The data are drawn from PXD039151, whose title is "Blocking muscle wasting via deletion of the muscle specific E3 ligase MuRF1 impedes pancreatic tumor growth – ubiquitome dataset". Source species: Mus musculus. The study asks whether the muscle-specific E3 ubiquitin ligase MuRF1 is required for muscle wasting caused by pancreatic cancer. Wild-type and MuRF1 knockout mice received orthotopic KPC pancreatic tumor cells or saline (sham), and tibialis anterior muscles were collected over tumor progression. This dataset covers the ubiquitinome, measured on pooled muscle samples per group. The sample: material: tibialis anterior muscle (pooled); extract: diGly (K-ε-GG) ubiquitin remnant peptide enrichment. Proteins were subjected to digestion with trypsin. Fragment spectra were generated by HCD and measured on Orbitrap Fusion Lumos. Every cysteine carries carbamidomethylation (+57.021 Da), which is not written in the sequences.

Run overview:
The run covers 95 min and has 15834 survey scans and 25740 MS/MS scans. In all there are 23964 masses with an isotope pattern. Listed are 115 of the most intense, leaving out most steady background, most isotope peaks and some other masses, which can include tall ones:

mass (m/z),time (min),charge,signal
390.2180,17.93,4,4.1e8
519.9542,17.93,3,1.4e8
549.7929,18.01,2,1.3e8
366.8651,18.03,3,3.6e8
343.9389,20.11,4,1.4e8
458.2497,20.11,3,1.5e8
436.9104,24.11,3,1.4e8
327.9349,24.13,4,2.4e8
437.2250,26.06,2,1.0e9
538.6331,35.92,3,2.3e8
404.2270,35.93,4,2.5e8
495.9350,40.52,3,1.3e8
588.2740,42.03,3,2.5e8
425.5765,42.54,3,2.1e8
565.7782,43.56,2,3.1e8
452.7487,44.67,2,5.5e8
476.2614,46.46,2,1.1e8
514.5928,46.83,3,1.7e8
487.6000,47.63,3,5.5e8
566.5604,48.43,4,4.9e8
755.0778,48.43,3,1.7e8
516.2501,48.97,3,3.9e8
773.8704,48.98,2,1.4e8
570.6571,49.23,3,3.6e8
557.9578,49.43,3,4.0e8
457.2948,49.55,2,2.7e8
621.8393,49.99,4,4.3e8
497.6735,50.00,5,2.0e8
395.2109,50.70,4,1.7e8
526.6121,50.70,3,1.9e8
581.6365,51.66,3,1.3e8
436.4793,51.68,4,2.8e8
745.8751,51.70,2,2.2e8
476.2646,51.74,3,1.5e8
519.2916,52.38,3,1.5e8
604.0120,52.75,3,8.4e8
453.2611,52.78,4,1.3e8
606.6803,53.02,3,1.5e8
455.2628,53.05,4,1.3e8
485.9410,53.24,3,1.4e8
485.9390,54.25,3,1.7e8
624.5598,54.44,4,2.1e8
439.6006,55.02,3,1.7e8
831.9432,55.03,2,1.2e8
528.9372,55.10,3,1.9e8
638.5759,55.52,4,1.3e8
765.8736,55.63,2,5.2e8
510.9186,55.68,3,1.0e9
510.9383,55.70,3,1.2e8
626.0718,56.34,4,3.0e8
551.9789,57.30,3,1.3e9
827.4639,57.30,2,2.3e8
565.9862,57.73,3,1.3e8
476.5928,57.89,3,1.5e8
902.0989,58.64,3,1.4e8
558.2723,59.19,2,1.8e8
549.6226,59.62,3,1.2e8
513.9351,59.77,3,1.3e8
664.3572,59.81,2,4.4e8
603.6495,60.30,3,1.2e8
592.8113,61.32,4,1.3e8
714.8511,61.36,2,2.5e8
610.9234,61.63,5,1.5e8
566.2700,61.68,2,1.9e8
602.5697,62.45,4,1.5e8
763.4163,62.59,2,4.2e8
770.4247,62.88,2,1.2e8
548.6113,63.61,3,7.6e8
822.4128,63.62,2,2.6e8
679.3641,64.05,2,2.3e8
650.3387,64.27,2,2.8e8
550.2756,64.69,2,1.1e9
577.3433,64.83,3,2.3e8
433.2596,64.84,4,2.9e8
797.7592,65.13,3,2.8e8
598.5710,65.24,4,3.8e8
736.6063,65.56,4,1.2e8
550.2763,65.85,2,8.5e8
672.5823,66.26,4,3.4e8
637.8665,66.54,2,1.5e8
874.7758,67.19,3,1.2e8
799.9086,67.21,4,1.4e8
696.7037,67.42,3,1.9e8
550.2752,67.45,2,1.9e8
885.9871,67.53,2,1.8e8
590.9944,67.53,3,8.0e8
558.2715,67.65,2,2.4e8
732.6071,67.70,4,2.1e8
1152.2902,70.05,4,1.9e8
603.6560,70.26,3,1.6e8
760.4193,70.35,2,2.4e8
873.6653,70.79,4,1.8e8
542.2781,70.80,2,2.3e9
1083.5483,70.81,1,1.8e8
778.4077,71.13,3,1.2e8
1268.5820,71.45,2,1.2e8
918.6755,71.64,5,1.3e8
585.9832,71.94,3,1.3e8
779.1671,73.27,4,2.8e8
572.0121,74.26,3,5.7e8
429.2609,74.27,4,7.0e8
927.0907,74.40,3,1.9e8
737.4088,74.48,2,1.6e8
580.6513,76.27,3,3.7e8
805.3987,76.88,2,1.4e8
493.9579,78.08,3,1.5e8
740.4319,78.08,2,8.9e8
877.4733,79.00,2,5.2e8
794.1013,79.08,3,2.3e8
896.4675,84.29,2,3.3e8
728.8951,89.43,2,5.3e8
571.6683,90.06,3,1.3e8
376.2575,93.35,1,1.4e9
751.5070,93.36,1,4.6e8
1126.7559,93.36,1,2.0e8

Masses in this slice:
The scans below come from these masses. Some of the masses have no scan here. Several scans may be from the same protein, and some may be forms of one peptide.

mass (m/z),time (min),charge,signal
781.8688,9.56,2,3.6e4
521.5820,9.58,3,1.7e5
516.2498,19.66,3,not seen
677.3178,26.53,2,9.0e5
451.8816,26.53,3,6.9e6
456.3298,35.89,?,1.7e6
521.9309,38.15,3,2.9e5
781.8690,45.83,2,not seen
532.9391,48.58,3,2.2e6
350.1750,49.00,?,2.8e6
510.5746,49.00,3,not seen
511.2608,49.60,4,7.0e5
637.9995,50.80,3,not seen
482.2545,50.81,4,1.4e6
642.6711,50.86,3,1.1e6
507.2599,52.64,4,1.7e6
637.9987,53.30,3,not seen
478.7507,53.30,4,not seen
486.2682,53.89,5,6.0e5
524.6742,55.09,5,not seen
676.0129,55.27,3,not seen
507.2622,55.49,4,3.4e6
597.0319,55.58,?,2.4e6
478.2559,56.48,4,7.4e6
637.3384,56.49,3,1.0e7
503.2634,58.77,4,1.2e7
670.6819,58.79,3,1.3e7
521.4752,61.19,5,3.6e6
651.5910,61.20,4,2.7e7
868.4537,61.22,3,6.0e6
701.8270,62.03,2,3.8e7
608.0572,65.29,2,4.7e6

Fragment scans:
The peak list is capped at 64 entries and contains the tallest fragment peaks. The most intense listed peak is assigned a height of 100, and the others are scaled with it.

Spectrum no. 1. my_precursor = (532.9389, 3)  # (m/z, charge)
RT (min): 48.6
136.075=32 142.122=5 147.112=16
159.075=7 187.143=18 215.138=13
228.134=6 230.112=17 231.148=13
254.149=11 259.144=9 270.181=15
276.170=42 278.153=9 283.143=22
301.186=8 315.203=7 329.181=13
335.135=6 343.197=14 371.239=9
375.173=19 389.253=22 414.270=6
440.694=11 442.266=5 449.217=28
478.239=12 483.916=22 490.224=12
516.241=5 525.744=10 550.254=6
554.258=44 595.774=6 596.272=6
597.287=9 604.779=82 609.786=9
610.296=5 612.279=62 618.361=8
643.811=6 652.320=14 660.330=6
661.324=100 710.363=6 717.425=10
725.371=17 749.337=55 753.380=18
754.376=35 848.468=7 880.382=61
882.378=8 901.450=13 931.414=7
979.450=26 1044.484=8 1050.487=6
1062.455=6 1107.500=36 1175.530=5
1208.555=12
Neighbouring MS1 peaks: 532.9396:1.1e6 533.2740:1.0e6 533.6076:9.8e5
Explained peaks: 276.170 [y_2-H2O] | 136.075 [imm(Y)] | 187.143 [a_2] | 147.112 [y_1] | 652.320 [b_12²⁺] | 343.197 [b_4] | 215.138 [b_2] | 254.149 [b_3-H2O] | 1044.484 [b_10] | 315.203 [a_4] | 414.270 [a_5] | 710.363 [b_7] | 1175.530 [b_11] | 442.266 [b_5]
Peptide call: LTGAVMHYGNMKFK (0.90)

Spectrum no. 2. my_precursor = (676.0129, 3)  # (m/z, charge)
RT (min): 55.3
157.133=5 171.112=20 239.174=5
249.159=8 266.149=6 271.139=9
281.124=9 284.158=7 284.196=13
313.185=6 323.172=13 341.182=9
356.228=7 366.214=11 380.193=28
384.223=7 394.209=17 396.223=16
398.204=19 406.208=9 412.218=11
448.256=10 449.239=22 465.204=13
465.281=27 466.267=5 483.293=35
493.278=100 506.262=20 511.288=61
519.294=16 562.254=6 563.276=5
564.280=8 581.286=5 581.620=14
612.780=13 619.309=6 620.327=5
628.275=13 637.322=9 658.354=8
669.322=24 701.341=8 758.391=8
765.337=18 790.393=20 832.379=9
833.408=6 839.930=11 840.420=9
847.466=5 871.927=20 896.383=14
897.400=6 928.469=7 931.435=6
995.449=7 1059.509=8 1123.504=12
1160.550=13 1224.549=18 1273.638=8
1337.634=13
Explained peaks: 669.322 [y_12²⁺] | 871.927 [y_14²⁺] | 171.112 [b_2] | 790.393 [y_13²⁺] | 1224.549 [y_11] | 765.337 [y_6] | 519.294 [internal-IYK(gg)] | 896.383 [y_7] | 581.620 [y_14³⁺] | 628.275 [y_5] | 284.196 [b_3] | 1337.634 [y_12] | 612.780 [y_11²⁺] | 465.204 [y_4] | 1160.550 [y_11-CH4SO] | 1123.504 [y_10] | 637.322 [y_12-CH4SO²⁺] | 832.379 [y_7-CH4SO] | 564.280 [y_5-CH4SO] | 701.341 [y_6-CH4SO] | 1059.509 [y_10-CH4SO] | 758.391 [y_13-CH4SO²⁺] | 1273.638 [y_12-CH4SO] | 995.449 [y_8] | 928.469 [y_15²⁺] | 619.309 [y_15³⁺] | 562.254 [y_10²⁺]
Peptide call: VAIYK(gg)LTGAVMHYGNM(ox)K (0.99)

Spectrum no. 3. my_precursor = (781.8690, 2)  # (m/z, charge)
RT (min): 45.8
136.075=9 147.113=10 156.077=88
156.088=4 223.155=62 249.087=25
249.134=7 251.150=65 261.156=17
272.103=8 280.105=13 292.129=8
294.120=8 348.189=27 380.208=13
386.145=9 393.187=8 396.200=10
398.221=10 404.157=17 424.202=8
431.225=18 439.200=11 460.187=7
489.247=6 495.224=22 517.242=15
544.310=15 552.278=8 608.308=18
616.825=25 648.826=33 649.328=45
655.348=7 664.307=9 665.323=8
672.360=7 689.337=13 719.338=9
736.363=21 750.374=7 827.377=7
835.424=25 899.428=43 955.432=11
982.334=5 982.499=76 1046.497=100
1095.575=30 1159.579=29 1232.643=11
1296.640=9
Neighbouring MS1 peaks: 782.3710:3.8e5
Explained peaks: no ion series assigned
Peptide call: not identified

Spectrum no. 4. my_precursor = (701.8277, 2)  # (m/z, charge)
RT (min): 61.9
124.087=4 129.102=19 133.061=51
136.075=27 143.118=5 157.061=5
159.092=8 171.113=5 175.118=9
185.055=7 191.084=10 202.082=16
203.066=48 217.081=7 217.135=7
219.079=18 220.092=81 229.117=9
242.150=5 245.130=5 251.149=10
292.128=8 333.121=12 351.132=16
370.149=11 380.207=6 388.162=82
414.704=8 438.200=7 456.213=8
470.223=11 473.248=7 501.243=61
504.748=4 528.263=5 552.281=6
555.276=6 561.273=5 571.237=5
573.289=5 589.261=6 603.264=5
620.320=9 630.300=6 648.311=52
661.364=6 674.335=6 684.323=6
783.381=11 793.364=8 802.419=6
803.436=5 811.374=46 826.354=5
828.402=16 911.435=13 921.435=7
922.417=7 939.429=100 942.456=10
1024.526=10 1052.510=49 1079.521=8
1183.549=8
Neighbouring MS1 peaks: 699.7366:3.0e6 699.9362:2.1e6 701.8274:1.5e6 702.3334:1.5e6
Explained peaks: 939.429 [b_7] | 388.162 [b_3] | 220.092 [y_2] | 501.243 [b_4] | 648.311 [b_5] | 133.061 [y_1] | 1052.510 [b_8] | 203.066 [y_2-NH3] | 811.374 [b_6] | 136.075 [imm(Y)] | 219.079 [internal-MS] | 202.082 [y_2-H2O] | 351.132 [y_3] | 911.435 [a_7] | 333.121 [y_3-H2O] | 783.381 [a_6] | 370.149 [b_3-H2O] | 470.223 [b_7²⁺] | 251.149 [internal-HI] | 191.084 [internal-MS-CO] | 1024.526 [a_8] | 620.320 [a_5] | 292.128 [internal-YQ] | 1183.549 [b_9] | 793.364 [b_6-H2O] | 473.248 [a_4] | 217.135 [internal-IM-CO] | 921.435 [b_7-H2O] | 922.417 [b_7-NH3] | 552.281 [internal-IFYQ] | 630.300 [b_5-H2O] | 245.130 [internal-IM] | 242.150 [internal-QI]
Peptide call: SYHIFYQIMSN (0.99)

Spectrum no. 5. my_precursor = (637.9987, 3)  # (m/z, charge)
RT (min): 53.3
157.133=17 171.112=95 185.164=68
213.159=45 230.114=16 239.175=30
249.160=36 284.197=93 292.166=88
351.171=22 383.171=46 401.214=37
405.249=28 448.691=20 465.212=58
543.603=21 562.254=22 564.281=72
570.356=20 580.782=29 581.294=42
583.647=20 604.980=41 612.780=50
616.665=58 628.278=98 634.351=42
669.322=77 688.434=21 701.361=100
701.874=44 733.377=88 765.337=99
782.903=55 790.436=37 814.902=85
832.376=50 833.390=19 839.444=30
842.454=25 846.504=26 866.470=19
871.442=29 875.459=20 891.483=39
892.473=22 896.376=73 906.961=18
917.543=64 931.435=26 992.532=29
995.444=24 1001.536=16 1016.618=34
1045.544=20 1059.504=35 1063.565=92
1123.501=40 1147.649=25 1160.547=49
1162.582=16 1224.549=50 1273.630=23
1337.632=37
Relative to scan 2, this peptide measures about 114.04 Da lighter. Recurring here: scan 2's y_7, y_8, y_10, y_10²⁺, y_11, y_11²⁺, y_12 and y_12²⁺. Shifted by that mass, divided by the ion's charge: scan 2's y_13²⁺ to 733.377, y_14²⁺ to 814.902, y_14³⁺ to 543.603, y_15²⁺ to 871.442, y_15³⁺ to 581.294.
Explained peaks: 765.337 [y_6] | 628.278 [y_5] | 171.112 [b_2] | 284.197 [b_3] | 292.166 [internal-YK] | 733.377 [y_13²⁺] | 814.902 [y_14²⁺] | 669.322 [y_12²⁺] | 896.376 [y_7] | 564.281 [y_5-CH4SO] | 917.543 [b_9] | 465.212 [y_4] | 616.665 [prec-CH4SO³⁺] | 782.903 [y_14-CH4SO²⁺] | 1224.549 [y_11] | 832.376 [y_7-CH4SO] | 612.780 [y_11²⁺] | 1160.547 [y_11-CH4SO] | 383.171 [y_6²⁺] | 581.294 [y_15³⁺] | 634.351 [b_12-NH3²⁺] | 604.980 [y_16³⁺] | 1123.501 [y_10] | 1337.632 [y_12] | 401.214 [y_4-CH4SO] | 1059.504 [y_10-CH4SO] | 1016.618 [b_10] | 839.444 [y_15-CH4SO²⁺] | 580.782 [y_11-CH4SO²⁺] | 871.442 [y_15²⁺] | 405.249 [internal-IYK] | 846.504 [b_8] | 1147.649 [b_11] | 995.444 [y_8] | 1273.630 [y_12-CH4SO] | 351.171 [y_6-CH4SO²⁺] | 562.254 [y_10²⁺] | 543.603 [y_14³⁺] | 688.434 [b_6] | 448.691 [y_7²⁺] | 906.961 [y_16²⁺] | 230.114 [internal-TGA]
Peptide call: VAIYKLTGAVMHYGNM(ox)K (0.99)

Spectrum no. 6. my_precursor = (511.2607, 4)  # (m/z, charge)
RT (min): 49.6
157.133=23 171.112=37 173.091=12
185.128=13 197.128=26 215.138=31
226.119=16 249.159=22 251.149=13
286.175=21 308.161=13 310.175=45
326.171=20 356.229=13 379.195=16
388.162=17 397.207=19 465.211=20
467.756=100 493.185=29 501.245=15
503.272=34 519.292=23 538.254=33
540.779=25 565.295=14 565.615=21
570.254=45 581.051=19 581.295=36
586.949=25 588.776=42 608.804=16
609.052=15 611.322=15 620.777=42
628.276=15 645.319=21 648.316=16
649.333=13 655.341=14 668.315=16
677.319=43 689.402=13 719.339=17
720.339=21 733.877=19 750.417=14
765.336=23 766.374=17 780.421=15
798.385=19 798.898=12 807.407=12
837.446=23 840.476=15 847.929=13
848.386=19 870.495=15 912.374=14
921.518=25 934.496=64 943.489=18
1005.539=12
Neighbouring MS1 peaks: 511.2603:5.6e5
Against scan 2, this peptide measures about 16.00 Da heavier. Recurring here: that scan's b_2, y_4, y_5 and y_6. Shifted by that mass, divided by the ion's charge: that scan's y_7 to 912.374, y_10²⁺ to 570.254, y_11²⁺ to 620.777, y_12²⁺ to 677.319, y_13²⁺ to 798.385.
Explained peaks: 570.254 [y_10²⁺] | 677.319 [y_12²⁺] | 588.776 [y_11-CH4SO²⁺] | 620.777 [y_11²⁺] | 171.112 [b_2] | 538.254 [y_10-CH4SO²⁺] | 586.949 [y_14³⁺] | 519.292 [internal-IYK(gg)] | 765.336 [y_6] | 645.319 [y_12-CH4SO²⁺] | 465.211 [y_4] | 798.385 [y_13²⁺] | 668.315 [y_12-H2O²⁺] | 648.316 [y_16³⁺] | 628.276 [y_5] | 912.374 [y_7] | 689.402 [b_5]
Peptide call: VAIYK(gg)LTGAVM(ox)HYGNM(ox)K (0.99)

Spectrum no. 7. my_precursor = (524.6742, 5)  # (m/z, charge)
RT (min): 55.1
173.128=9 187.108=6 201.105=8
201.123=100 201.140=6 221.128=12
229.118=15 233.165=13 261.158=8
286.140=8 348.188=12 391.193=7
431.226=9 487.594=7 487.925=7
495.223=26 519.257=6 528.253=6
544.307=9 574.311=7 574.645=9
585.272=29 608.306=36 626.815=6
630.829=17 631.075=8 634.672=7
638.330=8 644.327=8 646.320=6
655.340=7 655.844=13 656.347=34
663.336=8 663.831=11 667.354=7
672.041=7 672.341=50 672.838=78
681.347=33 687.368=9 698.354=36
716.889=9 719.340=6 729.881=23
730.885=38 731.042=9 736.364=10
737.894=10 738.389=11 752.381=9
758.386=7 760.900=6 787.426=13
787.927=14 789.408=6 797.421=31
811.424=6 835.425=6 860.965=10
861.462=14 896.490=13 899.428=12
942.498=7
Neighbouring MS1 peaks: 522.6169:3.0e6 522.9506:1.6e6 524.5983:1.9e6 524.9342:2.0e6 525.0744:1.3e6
Explained peaks: 201.123 [b_2] | 730.885 [b_12²⁺] | 608.306 [y_5] | 495.223 [y_4] | 787.927 [b_13²⁺ isotope] | 861.462 [b_14²⁺ isotope] | 787.426 [b_13²⁺] | 899.428 [y_7] | 348.188 [b_3] | 736.364 [y_6] | 860.965 [b_14²⁺] | 574.645 [b_14³⁺ isotope] | 431.226 [y_4-CH4SO] | 544.307 [y_5-CH4SO] | 173.128 [a_2] | 261.158 [y_2] | 487.925 [b_12³⁺ isotope] | 487.594 [b_12³⁺] | 574.311 [b_14³⁺] | 942.498 [b_15²⁺] | 719.340 [y_6-NH3] | 835.425 [y_7-CH4SO]
Peptide call: VTFQLKAERSYHIFYQIM(ox)SNK (0.90)

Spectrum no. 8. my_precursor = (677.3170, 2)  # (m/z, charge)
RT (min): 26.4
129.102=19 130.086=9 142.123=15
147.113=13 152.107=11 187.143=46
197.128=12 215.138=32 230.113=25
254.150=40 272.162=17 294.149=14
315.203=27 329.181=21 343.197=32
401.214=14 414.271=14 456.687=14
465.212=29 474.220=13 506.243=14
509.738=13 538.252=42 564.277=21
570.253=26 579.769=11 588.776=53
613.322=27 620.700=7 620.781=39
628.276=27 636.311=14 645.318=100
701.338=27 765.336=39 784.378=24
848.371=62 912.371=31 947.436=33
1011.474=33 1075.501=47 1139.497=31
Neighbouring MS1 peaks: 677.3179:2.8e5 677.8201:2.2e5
Against scan 5, the neutral mass is about 558.35 Da lighter. The peaks in common include scan 5's y_4, y_5 and y_6.
Explained peaks: 645.318 [prec-CH4SO²⁺] | 848.371 [y_7-CH4SO] | 588.776 [y_11-CH4SO²⁺] | 1075.501 [y_10-CH4SO] | 187.143 [a_2] | 538.252 [y_10-CH4SO²⁺] | 254.150 [b_3-H2O] | 620.781 [y_11²⁺] | 765.336 [y_6] | 947.436 [y_8-CH4SO] | 343.197 [b_4] | 215.138 [b_2] | 1139.497 [y_10] | 912.371 [y_7] | 465.212 [y_4] | 628.276 [y_5] | 315.203 [a_4] | 701.338 [y_6-CH4SO] | 570.253 [y_10²⁺] | 230.113 [internal-TGA] | 564.277 [y_5-CH4SO] | 329.181 [internal-TGAV] | 129.102 [y_1-H2O] | 272.162 [b_3] | 456.687 [y_7²⁺] | 294.149 [y_2] | 401.214 [y_4-CH4SO] | 147.113 [y_1] | 197.128 [b_2-H2O] | 130.086 [y_1-NH3]
Peptide call: LTGAVM(ox)HYGNM(ox)K (0.99)

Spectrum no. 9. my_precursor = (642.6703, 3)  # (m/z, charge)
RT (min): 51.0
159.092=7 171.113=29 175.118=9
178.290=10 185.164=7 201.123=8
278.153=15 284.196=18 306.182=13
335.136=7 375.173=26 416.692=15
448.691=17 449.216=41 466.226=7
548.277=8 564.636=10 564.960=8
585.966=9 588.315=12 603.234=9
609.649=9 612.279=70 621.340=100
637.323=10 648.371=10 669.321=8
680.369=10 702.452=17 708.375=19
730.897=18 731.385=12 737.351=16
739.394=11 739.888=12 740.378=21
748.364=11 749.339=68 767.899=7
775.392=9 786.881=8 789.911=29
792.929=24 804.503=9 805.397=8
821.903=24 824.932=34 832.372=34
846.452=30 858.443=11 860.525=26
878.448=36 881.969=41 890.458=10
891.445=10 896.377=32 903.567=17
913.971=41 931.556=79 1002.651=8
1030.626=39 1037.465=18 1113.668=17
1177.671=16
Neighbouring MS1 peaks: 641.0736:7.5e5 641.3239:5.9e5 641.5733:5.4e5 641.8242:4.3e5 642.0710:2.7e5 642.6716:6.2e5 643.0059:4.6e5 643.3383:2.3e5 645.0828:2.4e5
Compared with scan 5, the neutral mass is about 14.01 Da heavier. Shared peaks include scan 5's b_2, b_3, y_7, y_7²⁺ and y_12²⁺. Shifted by that mass, divided by the ion's charge: scan 5's b_6 to 702.452, b_8 to 860.525, b_9 to 931.556, b_10 to 1030.626, y_13²⁺ to 740.378.
Explained peaks: 621.340 [prec-CH4SO³⁺] | 931.556 [b_9] | 612.279 [y_5] | 749.339 [y_6] | 449.216 [y_4] | 913.971 [y_16²⁺] | 881.969 [y_16-CH4SO²⁺] | 1030.626 [b_10] | 878.448 [y_15²⁺] | 832.372 [y_7-CH4SO] | 824.932 [b_15²⁺] | 896.377 [y_7] | 846.452 [y_15-CH4SO²⁺] | 789.911 [y_14-CH4SO²⁺] | 171.113 [b_2] | 375.173 [y_6²⁺] | 860.525 [b_8] | 821.903 [y_14²⁺] | 740.378 [y_13²⁺] | 708.375 [y_13-CH4SO²⁺] | 284.196 [b_3] | 702.452 [b_6] | 1113.668 [b_11-CH4SO] | 448.691 [y_7²⁺] | 903.567 [a_9] | 1177.671 [b_11] | 416.692 [y_7-CH4SO²⁺] | 278.153 [y_2] | 306.182 [internal-YK(me)] | 739.394 [b_13²⁺] | 637.323 [y_12-CH4SO²⁺] | 890.458 [b_16²⁺] | 609.649 [y_16³⁺] | 585.966 [y_15³⁺] | 669.321 [y_12²⁺] | 548.277 [y_14³⁺] | 335.136 [internal-YGN] | 767.899 [b_14²⁺]
Peptide call: VAIYK(me)LTGAVM(ox)HYGNMK (0.90)

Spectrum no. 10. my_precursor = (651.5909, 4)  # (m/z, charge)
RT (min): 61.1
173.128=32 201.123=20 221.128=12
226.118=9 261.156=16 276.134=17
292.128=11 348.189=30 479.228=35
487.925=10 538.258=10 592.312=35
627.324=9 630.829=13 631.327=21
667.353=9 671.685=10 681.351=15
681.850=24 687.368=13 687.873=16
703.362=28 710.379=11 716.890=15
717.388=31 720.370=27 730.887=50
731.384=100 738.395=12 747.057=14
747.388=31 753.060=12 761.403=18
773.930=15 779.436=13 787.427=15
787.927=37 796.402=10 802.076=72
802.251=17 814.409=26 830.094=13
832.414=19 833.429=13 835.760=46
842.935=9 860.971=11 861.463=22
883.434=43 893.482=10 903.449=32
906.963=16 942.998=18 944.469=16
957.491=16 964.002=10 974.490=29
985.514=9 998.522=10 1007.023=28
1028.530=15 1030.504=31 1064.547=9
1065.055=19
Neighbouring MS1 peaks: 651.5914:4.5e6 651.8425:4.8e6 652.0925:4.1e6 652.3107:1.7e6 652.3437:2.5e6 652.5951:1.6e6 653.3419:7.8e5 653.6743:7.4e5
Relative to scan 7, this peptide measures about 16.00 Da lighter. Recurring here: scan 7's b_2, b_3, b_12²⁺, b_13²⁺ and y_2. Shifted by that mass: scan 7's y_4 to 479.228, y_5 to 592.312, y_6 to 720.370, y_7 to 883.434.
Explained peaks: 730.887 [b_12²⁺] | 883.434 [y_7] | 592.312 [y_5] | 479.228 [y_4] | 173.128 [a_2] | 1030.504 [y_8] | 348.189 [b_3] | 720.370 [y_6] | 201.123 [b_2] | 1065.055 [y_17²⁺ isotope] | 261.156 [y_2] | 787.427 [b_13²⁺] | 1064.547 [y_17²⁺]
Peptide call: VTFQLKAERSYHIFYQIMSNK (0.99)

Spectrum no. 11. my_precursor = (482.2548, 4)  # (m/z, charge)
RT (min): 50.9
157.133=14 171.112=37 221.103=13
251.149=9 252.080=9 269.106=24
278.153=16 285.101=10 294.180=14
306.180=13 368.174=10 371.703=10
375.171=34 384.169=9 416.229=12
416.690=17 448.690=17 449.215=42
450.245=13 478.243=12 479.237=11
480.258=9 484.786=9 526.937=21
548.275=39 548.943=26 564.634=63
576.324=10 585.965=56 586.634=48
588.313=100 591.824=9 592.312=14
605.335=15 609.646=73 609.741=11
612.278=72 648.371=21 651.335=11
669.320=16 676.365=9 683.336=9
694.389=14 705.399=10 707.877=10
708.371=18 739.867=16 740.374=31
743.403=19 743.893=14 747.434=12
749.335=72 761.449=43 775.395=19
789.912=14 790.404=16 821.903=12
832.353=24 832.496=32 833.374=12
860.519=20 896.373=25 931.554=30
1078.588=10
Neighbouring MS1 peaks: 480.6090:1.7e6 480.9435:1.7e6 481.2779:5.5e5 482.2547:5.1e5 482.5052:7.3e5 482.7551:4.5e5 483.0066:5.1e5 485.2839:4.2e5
The same neutral mass as scan 9, at another charge and at about the same time. Shared peaks include that scan's y_7, y_7²⁺, y_12²⁺, y_13²⁺, y_14²⁺, y_14³⁺, y_15³⁺ and y_16³⁺.
Explained peaks: 609.646 [y_16³⁺] | 612.278 [y_5] | 749.335 [y_6] | 585.965 [y_15³⁺] | 449.215 [y_4] | 548.275 [y_14³⁺] | 171.112 [b_2] | 375.171 [y_6²⁺] | 740.374 [y_13²⁺] | 931.554 [b_9] | 896.373 [y_7] | 860.519 [b_8] | 708.371 [y_13-CH4SO²⁺] | 448.690 [y_7²⁺] | 416.690 [y_7-CH4SO²⁺] | 669.320 [y_12²⁺] | 278.153 [y_2] | 306.180 [internal-YK(me)] | 821.903 [y_14²⁺] | 285.101 [internal-M(ox)H] | 384.169 [internal-VM(ox)H]
Peptide call: VAIYK(me)LTGAVM(ox)HYGNMK (0.90)

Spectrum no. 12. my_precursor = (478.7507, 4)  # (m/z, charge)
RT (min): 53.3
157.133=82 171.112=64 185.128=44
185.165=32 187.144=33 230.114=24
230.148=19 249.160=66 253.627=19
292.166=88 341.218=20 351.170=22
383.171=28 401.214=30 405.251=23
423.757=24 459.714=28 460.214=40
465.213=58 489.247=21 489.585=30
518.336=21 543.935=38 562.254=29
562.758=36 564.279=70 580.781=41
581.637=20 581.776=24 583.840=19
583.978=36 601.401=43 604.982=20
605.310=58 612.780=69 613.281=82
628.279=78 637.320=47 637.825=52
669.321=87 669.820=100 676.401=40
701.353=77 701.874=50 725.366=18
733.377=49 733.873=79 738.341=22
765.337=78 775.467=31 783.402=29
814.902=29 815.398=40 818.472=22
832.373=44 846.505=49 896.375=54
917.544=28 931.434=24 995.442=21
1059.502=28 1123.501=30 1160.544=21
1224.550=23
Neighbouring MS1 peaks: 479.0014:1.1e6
The same neutral mass as scan 5, at another charge and at about the same time. The peaks in common include that scan's y_10, y_10²⁺, y_11, y_11²⁺, y_12²⁺, y_13²⁺, y_14²⁺ and y_16³⁺.
Explained peaks: 669.820 [y_12²⁺ isotope] | 669.321 [y_12²⁺] | 613.281 [y_11²⁺ isotope] | 733.873 [y_13²⁺ isotope] | 628.279 [y_5] | 765.337 [y_6] | 564.279 [y_5-CH4SO] | 612.780 [y_11²⁺] | 171.112 [b_2] | 465.213 [y_4] | 896.375 [y_7] | 637.825 [y_12-CH4SO²⁺ isotope] | 846.505 [b_8] | 733.377 [y_13²⁺] | 637.320 [y_12-CH4SO²⁺] | 832.373 [y_7-CH4SO] | 580.781 [y_11-CH4SO²⁺] | 815.398 [y_14²⁺ isotope] | 562.758 [y_10²⁺ isotope] | 401.214 [y_4-CH4SO] | 489.585 [y_13³⁺ isotope] | 1123.501 [y_10] | 814.902 [y_14²⁺] | 562.254 [y_10²⁺] | 917.544 [b_9] | 1059.502 [y_10-CH4SO] | 383.171 [y_6²⁺] | 423.757 [b_8²⁺] | 230.114 [internal-TGA] | 405.251 [internal-IYK] | 1224.550 [y_11] | 351.170 [y_6-CH4SO²⁺] | 518.336 [internal-IYKL] | 489.247 [y_13³⁺] | 995.442 [y_8] | 1160.544 [y_11-CH4SO] | 604.982 [y_16³⁺] | 230.148 [y_2-CH4SO]
Peptide call: VAIYKLTGAVMHYGNM(ox)K (0.99)

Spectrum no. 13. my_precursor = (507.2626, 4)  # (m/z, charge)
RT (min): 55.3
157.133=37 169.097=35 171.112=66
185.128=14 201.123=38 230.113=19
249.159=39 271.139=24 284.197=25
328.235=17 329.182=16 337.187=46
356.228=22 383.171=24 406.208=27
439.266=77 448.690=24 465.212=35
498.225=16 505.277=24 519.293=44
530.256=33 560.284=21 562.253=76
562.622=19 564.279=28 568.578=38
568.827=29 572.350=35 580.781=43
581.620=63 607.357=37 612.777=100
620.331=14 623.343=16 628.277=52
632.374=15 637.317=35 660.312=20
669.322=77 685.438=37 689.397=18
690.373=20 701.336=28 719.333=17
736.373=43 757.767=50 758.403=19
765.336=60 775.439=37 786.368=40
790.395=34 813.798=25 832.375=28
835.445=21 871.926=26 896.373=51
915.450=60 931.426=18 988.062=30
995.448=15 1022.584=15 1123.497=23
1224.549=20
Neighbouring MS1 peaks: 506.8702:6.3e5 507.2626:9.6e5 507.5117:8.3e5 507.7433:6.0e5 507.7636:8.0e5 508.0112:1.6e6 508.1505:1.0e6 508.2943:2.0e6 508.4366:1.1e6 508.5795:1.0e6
Same neutral mass as scan 2, at another charge and at about the same time. Shared peaks include that scan's y_10, y_10²⁺, y_11, y_11²⁺, y_12²⁺, y_13²⁺, y_14²⁺ and y_14³⁺.
Explained peaks: 612.777 [y_11²⁺] | 669.322 [y_12²⁺] | 562.253 [y_10²⁺] | 171.112 [b_2] | 581.620 [y_14³⁺] | 765.336 [y_6] | 628.277 [y_5] | 896.373 [y_7] | 519.293 [internal-IYK(gg)] | 580.781 [y_11-CH4SO²⁺] | 465.212 [y_4] | 637.317 [y_12-CH4SO²⁺] | 790.395 [y_13²⁺] | 530.256 [y_10-CH4SO²⁺] | 832.375 [y_7-CH4SO] | 564.279 [y_5-CH4SO] | 701.336 [y_6-CH4SO] | 871.926 [y_14²⁺] | 284.197 [b_3] | 383.171 [y_6²⁺] | 448.690 [y_7²⁺] | 1123.497 [y_10] | 1224.549 [y_11] | 660.312 [y_12-H2O²⁺] | 230.113 [internal-TGA] | 689.397 [b_5] | 498.225 [y_8²⁺] | 329.182 [internal-TGAV] | 995.448 [y_8] | 632.374 [internal-IYK(gg)L]
Peptide call: VAIYK(gg)LTGAVMHYGNM(ox)K (0.99)

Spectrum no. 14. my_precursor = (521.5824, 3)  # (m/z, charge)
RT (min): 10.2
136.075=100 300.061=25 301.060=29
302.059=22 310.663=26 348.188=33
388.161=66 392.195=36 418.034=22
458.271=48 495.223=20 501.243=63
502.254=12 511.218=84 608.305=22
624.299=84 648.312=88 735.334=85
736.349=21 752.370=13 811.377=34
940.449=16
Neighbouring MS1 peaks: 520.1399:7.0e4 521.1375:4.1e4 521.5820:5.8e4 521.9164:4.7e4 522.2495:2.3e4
Compared with scan 4, the neutral mass is about 160.08 Da heavier. Shared peaks include that scan's b_3, b_4, b_5 and b_6. Shifted by that mass: that scan's y_3 to 511.218 (y_4 here).
Explained peaks: 136.075 [imm(Y)] | 648.312 [b_5] | 735.334 [y_6-NH3] | 624.299 [y_5] | 511.218 [y_4] | 388.161 [b_3] | 501.243 [b_4] | 811.377 [b_6] | 348.188 [y_3] | 752.370 [y_6]
Peptide call: SYHIFYQIM(diox)SNK (0.90)

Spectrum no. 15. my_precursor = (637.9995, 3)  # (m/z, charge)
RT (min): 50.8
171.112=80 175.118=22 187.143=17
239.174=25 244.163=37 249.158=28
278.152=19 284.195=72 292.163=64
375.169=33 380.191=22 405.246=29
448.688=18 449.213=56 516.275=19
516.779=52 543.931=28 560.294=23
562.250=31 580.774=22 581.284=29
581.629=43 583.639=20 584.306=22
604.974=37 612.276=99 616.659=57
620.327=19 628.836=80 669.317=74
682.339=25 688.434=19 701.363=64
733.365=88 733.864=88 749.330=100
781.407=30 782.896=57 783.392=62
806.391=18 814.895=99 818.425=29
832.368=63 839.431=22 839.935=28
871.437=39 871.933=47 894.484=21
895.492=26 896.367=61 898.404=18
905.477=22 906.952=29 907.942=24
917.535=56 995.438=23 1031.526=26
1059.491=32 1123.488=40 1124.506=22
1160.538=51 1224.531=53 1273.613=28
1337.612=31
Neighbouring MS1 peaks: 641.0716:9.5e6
The same precursor as scan 5, but 2 min earlier. A modification may sit on another residue here, which would move the fragments between the two sites. The peaks in common include that scan's y_11, y_12, y_12²⁺, y_13²⁺, y_14²⁺, y_15²⁺, y_16²⁺ and y_16³⁺.
Explained peaks: 749.330 [y_6] | 612.276 [y_5] | 814.895 [y_14²⁺] | 733.864 [y_13²⁺ isotope] | 733.365 [y_13²⁺] | 171.112 [b_2] | 669.317 [y_12²⁺] | 284.195 [b_3] | 701.363 [y_13-CH4SO²⁺] | 292.163 [internal-YK] | 832.368 [y_7-CH4SO] | 783.392 [y_14-CH4SO²⁺ isotope] | 896.367 [y_7] | 782.896 [y_14-CH4SO²⁺] | 616.659 [prec-CH4SO³⁺] | 917.535 [b_9] | 449.213 [y_4] | 1224.531 [y_11] | 1160.538 [y_11-CH4SO] | 871.933 [y_15²⁺ isotope] | 1123.488 [y_10] | 871.437 [y_15²⁺] | 604.974 [y_16³⁺] | 375.169 [y_6²⁺] | 1059.491 [y_10-CH4SO] | 562.250 [y_10²⁺] | 1337.612 [y_12] | 906.952 [y_16²⁺] | 405.246 [internal-IYK] | 839.935 [y_15-CH4SO²⁺ isotope] | 995.438 [y_8] | 839.431 [y_15-CH4SO²⁺] | 688.434 [b_6] | 278.152 [y_2] | 448.688 [y_7²⁺] | 806.391 [y_14-NH3²⁺]
Peptide call: VAIYKLTGAVM(ox)HYGNMK (0.99)

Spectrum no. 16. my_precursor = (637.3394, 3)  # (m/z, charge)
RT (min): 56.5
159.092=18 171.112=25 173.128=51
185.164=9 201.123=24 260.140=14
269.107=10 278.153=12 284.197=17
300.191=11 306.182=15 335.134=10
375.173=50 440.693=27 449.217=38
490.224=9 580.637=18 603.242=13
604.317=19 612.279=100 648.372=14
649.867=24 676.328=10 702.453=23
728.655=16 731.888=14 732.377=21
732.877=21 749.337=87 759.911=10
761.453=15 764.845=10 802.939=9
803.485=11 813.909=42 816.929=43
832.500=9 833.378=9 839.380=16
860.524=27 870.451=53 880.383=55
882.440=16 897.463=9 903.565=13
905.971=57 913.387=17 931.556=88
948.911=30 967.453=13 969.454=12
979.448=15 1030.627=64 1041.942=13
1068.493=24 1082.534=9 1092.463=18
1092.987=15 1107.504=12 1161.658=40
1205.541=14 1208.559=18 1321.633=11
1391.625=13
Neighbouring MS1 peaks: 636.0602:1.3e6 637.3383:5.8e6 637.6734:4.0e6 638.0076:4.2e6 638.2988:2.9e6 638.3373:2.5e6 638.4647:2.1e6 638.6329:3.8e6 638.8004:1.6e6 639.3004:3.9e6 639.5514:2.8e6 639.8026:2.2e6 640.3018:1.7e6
Relative to scan 9, the neutral mass is about 15.99 Da lighter. Recurring here: scan 9's b_8, b_9, b_10, y_2, y_4, y_5, y_6 and y_6²⁺. Shifted by that mass, divided by the ion's charge: that scan's b_11 to 1161.658, b_14²⁺ to 759.911, b_15²⁺ to 816.929, y_7 to 880.383, y_7²⁺ to 440.693.
Explained peaks: 612.279 [y_5] | 931.556 [b_9] | 749.337 [y_6] | 1030.627 [b_10] | 905.971 [y_16²⁺] | 880.383 [y_7] | 870.451 [y_15²⁺] | 375.173 [y_6²⁺] | 816.929 [b_15²⁺] | 813.909 [y_14²⁺] | 1161.658 [b_11] | 449.217 [y_4] | 440.693 [y_7²⁺] | 860.524 [b_8] | 171.112 [b_2] | 649.867 [b_12²⁺] | 702.453 [b_6] | 732.877 [y_13²⁺ isotope] | 732.377 [y_13²⁺] | 604.317 [y_16³⁺] | 580.637 [y_15³⁺] | 1208.559 [y_11] | 284.197 [b_3] | 979.448 [y_8] | 306.182 [internal-YK(me)] | 260.140 [y_2-H2O] | 903.565 [a_9] | 278.153 [y_2] | 1107.504 [y_10] | 1321.633 [y_12] | 759.911 [b_14²⁺] | 335.134 [internal-YGN] | 269.107 [internal-MH] | 490.224 [y_8²⁺] | 897.463 [y_16-NH3²⁺]
Peptide call: VAIYK(me)LTGAVMHYGNMK (0.90)

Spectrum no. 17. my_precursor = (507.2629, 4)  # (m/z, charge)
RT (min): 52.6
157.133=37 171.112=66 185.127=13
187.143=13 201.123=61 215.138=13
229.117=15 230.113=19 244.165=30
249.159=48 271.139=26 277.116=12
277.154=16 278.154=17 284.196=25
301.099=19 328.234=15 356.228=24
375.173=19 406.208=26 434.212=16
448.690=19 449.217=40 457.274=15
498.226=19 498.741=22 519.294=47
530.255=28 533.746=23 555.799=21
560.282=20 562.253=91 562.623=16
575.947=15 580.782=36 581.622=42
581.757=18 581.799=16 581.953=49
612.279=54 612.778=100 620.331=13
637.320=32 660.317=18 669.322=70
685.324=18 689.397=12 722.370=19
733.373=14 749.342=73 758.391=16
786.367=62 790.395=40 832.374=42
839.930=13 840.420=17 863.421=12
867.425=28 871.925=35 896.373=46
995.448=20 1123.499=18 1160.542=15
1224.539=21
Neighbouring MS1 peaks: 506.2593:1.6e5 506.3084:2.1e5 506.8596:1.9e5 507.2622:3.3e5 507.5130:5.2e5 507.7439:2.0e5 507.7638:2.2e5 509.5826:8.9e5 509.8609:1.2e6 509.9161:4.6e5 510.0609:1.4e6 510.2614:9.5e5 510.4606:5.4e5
Same precursor as scan 13, but 3 min earlier. A modification may sit on another residue here, which would move the fragments between the two sites. The peaks in common include scan 13's y_10, y_10²⁺, y_11, y_11²⁺, y_12²⁺, y_13²⁺, y_14²⁺ and y_14³⁺.
Explained peaks: 612.778 [y_11²⁺] | 562.253 [y_10²⁺] | 749.342 [y_6] | 669.322 [y_12²⁺] | 171.112 [b_2] | 612.279 [y_5] | 581.953 [y_14³⁺ isotope] | 249.159 [internal-IY-CO] | 519.294 [internal-IYK(gg)] | 896.373 [y_7] | 581.622 [y_14³⁺] | 832.374 [y_7-CH4SO] | 449.217 [y_4] | 790.395 [y_13²⁺] | 157.133 [internal-AI-CO] | 580.782 [y_11-CH4SO²⁺] | 871.925 [y_14²⁺] | 637.320 [y_12-CH4SO²⁺] | 530.255 [y_10-CH4SO²⁺] | 406.208 [internal-YK(gg)] | 284.196 [b_3] | 356.228 [internal-K(gg)L] | 533.746 [y_9²⁺] | 1224.539 [y_11] | 995.448 [y_8] | 230.113 [internal-TGA] | 448.690 [y_7²⁺] | 375.173 [y_6²⁺] | 498.226 [y_8²⁺] | 1123.499 [y_10] | 660.317 [y_12-H2O²⁺] | 278.154 [y_2] | 758.391 [y_13-CH4SO²⁺] | 277.154 [internal-IY] | 457.274 [internal-K(gg)LT] | 328.234 [internal-K(gg)L-CO] | 187.143 [internal-LT-CO] | 215.138 [internal-LT] | 185.127 [internal-AI] | 689.397 [b_5]
Peptide call: VAIYK(gg)LTGAVM(ox)HYGNMK (0.99)

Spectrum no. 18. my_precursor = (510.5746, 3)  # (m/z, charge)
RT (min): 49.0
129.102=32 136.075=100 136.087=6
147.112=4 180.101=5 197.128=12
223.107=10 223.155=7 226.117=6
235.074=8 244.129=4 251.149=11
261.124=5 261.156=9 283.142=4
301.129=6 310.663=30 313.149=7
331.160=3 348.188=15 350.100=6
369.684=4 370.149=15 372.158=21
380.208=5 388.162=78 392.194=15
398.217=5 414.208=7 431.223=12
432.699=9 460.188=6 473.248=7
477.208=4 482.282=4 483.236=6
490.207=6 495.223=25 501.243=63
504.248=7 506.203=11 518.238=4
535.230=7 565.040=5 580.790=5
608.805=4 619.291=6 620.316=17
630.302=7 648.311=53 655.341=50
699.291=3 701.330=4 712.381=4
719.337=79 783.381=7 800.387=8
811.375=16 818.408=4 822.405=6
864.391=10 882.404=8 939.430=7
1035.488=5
Explained peaks: no ion series assigned
Peptide call: no peptide assigned

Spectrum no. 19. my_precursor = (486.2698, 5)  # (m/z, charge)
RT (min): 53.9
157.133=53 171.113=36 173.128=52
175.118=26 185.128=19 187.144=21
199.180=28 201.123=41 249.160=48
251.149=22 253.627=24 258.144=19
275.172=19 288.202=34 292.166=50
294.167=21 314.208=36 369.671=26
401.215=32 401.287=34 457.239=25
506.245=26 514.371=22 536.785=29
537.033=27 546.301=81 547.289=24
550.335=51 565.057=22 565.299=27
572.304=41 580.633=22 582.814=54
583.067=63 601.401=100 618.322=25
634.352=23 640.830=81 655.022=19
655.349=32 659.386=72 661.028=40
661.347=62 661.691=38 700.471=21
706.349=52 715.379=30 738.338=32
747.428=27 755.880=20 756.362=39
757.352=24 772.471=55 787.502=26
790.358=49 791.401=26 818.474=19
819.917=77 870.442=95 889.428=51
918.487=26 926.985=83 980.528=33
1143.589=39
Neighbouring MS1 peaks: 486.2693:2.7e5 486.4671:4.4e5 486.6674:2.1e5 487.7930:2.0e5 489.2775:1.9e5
Against scan 15, this peptide measures about 515.34 Da heavier. Recurring here: scan 15's b_2. Moved by the same mass, divided by the ion's charge: that scan's y_7²⁺ to 706.349 (y_11²⁺ here), y_10²⁺ to 819.917 (y_14²⁺ here), y_12²⁺ to 926.985 (y_16²⁺ here).
Explained peaks: 870.442 [y_15²⁺] | 926.985 [y_16²⁺] | 640.830 [y_10²⁺] | 819.917 [y_14²⁺] | 772.471 [b_7-NH3] | 706.349 [y_11²⁺] | 550.335 [y_4] | 572.304 [y_9²⁺] | 661.028 [y_17³⁺] | 1143.589 [y_9] | 171.113 [b_2] | 980.528 [y_8] | 715.379 [y_18³⁺] | 791.401 [y_13²⁺] | 618.322 [y_16³⁺] | 634.352 [b_12-NH3²⁺] | 580.633 [y_15³⁺] | 755.880 [y_12²⁺] | 275.172 [y_2] | 258.144 [y_2-NH3]
Peptide call: VAIYKLTGAVMHYGNMKFKQK (0.90)

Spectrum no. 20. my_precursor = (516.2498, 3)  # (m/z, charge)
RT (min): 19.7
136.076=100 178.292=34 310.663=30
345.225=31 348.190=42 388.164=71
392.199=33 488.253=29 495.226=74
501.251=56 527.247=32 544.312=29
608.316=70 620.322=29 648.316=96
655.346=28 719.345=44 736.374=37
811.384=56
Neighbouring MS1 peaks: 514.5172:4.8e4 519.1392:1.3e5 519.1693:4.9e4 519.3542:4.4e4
Relative to scan 7, the neutral mass is about 1072.61 Da lighter. Shared peaks include that scan's y_4, y_5 and y_6.
Explained peaks: 136.076 [imm(Y)] | 648.316 [b_5] | 495.226 [y_4] | 388.164 [b_3] | 608.316 [y_5] | 501.251 [b_4] | 811.384 [b_6] | 719.345 [y_6-NH3] | 348.190 [y_3] | 736.374 [y_6] | 620.322 [a_5] | 544.312 [y_5-CH4SO]
Peptide call: SYHIFYQIM(ox)SNK (0.99)

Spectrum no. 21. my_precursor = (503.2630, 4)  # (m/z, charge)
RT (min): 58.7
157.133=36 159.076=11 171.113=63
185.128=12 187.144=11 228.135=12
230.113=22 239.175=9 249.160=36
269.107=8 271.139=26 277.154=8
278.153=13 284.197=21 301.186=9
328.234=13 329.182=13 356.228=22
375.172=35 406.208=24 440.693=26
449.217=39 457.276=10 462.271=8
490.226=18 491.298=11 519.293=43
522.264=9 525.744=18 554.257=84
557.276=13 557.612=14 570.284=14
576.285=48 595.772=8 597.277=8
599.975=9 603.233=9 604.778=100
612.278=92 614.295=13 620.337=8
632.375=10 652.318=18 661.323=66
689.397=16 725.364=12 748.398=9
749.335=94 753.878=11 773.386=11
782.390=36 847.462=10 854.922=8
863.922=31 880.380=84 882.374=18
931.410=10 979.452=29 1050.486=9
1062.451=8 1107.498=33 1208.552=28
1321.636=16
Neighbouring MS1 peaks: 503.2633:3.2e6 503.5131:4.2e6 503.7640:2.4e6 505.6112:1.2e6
Against scan 2, this peptide measures about 15.99 Da lighter. Recurring here: scan 2's b_2 and b_3. Moved by the same mass: that scan's y_4 to 449.217, y_5 to 612.278, y_6 to 749.335, y_7 to 880.380, y_8 to 979.452.
Explained peaks: 604.778 [y_11²⁺] | 749.335 [y_6] | 612.278 [y_5] | 554.257 [y_10²⁺] | 880.380 [y_7] | 661.323 [y_12²⁺] | 171.113 [b_2] | 576.285 [y_14³⁺] | 519.293 [internal-IYK(gg)] | 449.217 [y_4] | 249.160 [internal-IY-CO] | 782.390 [y_13²⁺] | 157.133 [internal-AI-CO] | 375.172 [y_6²⁺] | 1107.498 [y_10] | 863.922 [y_14²⁺] | 979.452 [y_8] | 1208.552 [y_11] | 440.693 [y_7²⁺] | 406.208 [internal-YK(gg)] | 230.113 [internal-TGA] | 356.228 [internal-K(gg)L] | 284.197 [b_3] | 490.226 [y_8²⁺] | 652.318 [y_12-H2O²⁺] | 525.744 [y_9²⁺] | 689.397 [b_5] | 1321.636 [y_12] | 329.182 [internal-TGAV] | 328.234 [internal-K(gg)L-CO] | 278.153 [y_2] | 185.128 [internal-AI] | 228.135 [internal-GAV] | 159.076 [internal-TG] | 773.386 [y_13-H2O²⁺] | 632.375 [internal-IYK(gg)L] | 457.276 [internal-K(gg)LT] | 1050.486 [y_9] | 269.107 [internal-MH] | 854.922 [y_14-H2O²⁺] | 595.772 [y_11-H2O²⁺] | 277.154 [internal-IY] | 620.337 [internal-YK(gg)LT]
Peptide call: VAIYK(gg)LTGAVMHYGNMK (0.99)

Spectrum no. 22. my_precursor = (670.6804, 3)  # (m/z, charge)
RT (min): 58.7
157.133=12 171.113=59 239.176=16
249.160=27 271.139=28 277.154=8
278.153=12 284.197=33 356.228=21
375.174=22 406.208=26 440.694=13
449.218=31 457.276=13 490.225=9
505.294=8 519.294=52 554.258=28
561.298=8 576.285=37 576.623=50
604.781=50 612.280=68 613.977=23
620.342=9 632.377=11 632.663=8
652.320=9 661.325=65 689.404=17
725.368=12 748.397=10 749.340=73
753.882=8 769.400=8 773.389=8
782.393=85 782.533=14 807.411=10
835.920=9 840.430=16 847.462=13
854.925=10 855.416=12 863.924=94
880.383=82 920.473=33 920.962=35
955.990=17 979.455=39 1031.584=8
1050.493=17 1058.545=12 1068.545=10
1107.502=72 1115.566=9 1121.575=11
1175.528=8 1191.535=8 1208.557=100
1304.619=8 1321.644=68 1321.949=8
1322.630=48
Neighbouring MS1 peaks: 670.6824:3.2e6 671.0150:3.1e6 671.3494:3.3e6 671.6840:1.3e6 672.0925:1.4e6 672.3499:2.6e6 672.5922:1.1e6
Same neutral mass as scan 21, in a different charge state and at about the same time. The peaks in common include that scan's y_10²⁺, y_11, y_11²⁺, y_12, y_12²⁺, y_13²⁺, y_14²⁺ and y_14³⁺.
Explained peaks: 1208.557 [y_11] | 863.924 [y_14²⁺] | 782.393 [y_13²⁺] | 880.383 [y_7] | 749.340 [y_6] | 1107.502 [y_10] | 1321.644 [y_12] | 612.280 [y_5] | 661.325 [y_12²⁺] | 171.113 [b_2] | 519.294 [internal-IYK(gg)] | 604.781 [y_11²⁺] | 576.623 [y_14³⁺ isotope] | 979.455 [y_8] | 576.285 [y_14³⁺] | 920.473 [y_15²⁺] | 284.197 [b_3] | 449.218 [y_4] | 554.258 [y_10²⁺] | 249.160 [internal-IY-CO] | 406.208 [internal-YK(gg)] | 613.977 [y_15³⁺] | 375.174 [y_6²⁺] | 356.228 [internal-K(gg)L] | 1050.493 [y_9] | 689.404 [b_5] | 955.990 [y_16²⁺] | 457.276 [internal-K(gg)LT] | 440.694 [y_7²⁺] | 855.416 [y_14-NH3²⁺] | 278.153 [y_2] | 632.377 [internal-IYK(gg)L] | 854.925 [y_14-H2O²⁺] | 620.342 [internal-YK(gg)LT] | 490.225 [y_8²⁺] | 652.320 [y_12-H2O²⁺] | 773.389 [y_13-H2O²⁺] | 1191.535 [y_11-NH3] | 1304.619 [y_12-NH3] | 1031.584 [b_9] | 277.154 [internal-IY]
Peptide call: VAIYK(gg)LTGAVMHYGNMK (0.99)

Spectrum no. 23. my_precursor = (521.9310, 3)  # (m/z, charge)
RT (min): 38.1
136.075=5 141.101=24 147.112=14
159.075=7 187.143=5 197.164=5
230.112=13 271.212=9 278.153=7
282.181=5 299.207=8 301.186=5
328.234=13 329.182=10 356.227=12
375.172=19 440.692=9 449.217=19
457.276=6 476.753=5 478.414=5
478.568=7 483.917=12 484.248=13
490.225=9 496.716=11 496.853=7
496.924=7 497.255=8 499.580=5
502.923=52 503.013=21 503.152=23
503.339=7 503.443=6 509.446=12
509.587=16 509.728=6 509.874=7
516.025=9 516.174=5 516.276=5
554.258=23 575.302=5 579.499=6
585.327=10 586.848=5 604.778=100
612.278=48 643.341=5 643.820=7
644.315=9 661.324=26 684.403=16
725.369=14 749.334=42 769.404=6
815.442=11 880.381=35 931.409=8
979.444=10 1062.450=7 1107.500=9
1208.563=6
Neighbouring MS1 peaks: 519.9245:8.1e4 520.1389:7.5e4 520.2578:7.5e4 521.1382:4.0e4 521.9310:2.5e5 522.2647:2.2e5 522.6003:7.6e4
Compared with scan 22, this peptide measures about 446.25 Da lighter. Recurring here: scan 22's y_7²⁺, y_8, y_8²⁺, y_10, y_10²⁺, y_11, y_11²⁺ and y_12²⁺. Moved by the same mass: scan 22's b_9 to 585.327 (b_5 here).
Explained peaks: 604.778 [y_11²⁺] | 612.278 [y_5] | 749.334 [y_6] | 880.381 [y_7] | 661.324 [y_12²⁺] | 554.258 [y_10²⁺] | 449.217 [y_4] | 375.172 [y_6²⁺] | 684.403 [b_6] | 147.112 [y_1] | 328.234 [a_2] | 230.112 [internal-TGA] | 356.227 [b_2] | 815.442 [b_7] | 979.444 [y_8] | 329.182 [internal-TGAV] | 585.327 [b_5] | 440.692 [y_7²⁺] | 490.225 [y_8²⁺] | 1107.500 [y_10] | 643.820 [b_11²⁺] | 159.075 [internal-TG] | 278.153 [y_2] | 1208.563 [y_11] | 457.276 [b_3] | 476.753 [b_8²⁺] | 136.075 [imm(Y)]
Peptide call: K(gg)LTGAVMHYGNMK (0.99)

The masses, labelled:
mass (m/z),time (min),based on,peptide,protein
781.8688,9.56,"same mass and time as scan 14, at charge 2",SYHIFYQIM(diox)SNK,Myh4 (or a close relative)
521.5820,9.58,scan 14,SYHIFYQIM(diox)SNK,Myh4 (or a close relative)
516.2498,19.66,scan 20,SYHIFYQIM(ox)SNK,Myh4 (or a close relative)
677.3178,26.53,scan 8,LTGAVM(ox)HYGNM(ox)K,Myh4 (or a close relative)
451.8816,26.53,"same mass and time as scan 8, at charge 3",LTGAVM(ox)HYGNM(ox)K,Myh4 (or a close relative)
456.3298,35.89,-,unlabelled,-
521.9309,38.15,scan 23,K(gg)LTGAVMHYGNMK,Myh4 (or a close relative)
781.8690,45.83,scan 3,unlabelled,-
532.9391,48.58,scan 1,LTGAVMHYGNMKFK,Myh4 (or a close relative)
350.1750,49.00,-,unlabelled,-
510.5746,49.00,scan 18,unlabelled,-
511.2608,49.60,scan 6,VAIYK(gg)LTGAVM(ox)HYGNM(ox)K,Myh4
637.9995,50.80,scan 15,VAIYKLTGAVM(ox)HYGNMK,Myh4
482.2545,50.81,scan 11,VAIYK(me)LTGAVM(ox)HYGNMK,Myh4
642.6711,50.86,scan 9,VAIYK(me)LTGAVM(ox)HYGNMK,Myh4
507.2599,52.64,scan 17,VAIYK(gg)LTGAVM(ox)HYGNMK,Myh4
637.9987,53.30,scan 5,VAIYKLTGAVMHYGNM(ox)K,Myh4
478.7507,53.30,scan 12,VAIYKLTGAVMHYGNM(ox)K,Myh4
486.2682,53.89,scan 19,VAIYKLTGAVMHYGNMKFKQK,Myh4
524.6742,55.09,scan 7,VTFQLKAERSYHIFYQIM(ox)SNK,Myh4 (or a close relative)
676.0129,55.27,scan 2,VAIYK(gg)LTGAVMHYGNM(ox)K,Myh4
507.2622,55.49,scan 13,VAIYK(gg)LTGAVMHYGNM(ox)K,Myh4
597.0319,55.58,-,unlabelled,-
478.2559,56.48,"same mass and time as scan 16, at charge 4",VAIYK(me)LTGAVMHYGNMK,Myh4
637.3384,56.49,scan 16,VAIYK(me)LTGAVMHYGNMK,Myh4
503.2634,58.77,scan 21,VAIYK(gg)LTGAVMHYGNMK,Myh4
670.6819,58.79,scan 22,VAIYK(gg)LTGAVMHYGNMK,Myh4
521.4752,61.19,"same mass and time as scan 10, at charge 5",VTFQLKAERSYHIFYQIMSNK,Myh4 (or a close relative)
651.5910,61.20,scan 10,VTFQLKAERSYHIFYQIMSNK,Myh4 (or a close relative)
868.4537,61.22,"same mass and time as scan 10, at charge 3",VTFQLKAERSYHIFYQIMSNK,Myh4 (or a close relative)
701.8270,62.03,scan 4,SYHIFYQIMSN,Myh4 (or a close relative)
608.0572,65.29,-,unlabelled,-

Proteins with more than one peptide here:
- Scans 1, 2, 4, 5, 6, 7, 8, 9, 10, 11, 12, 13, 14, 15, 16, 17, 19, 20, 21, 22 and 23: 8 peptides of Myosin-4 (Myh4, Q5SX39). These scans cover residues 276-296 and 350-370 of its 1939 residues. 6 of the peptides could also come from a close relative.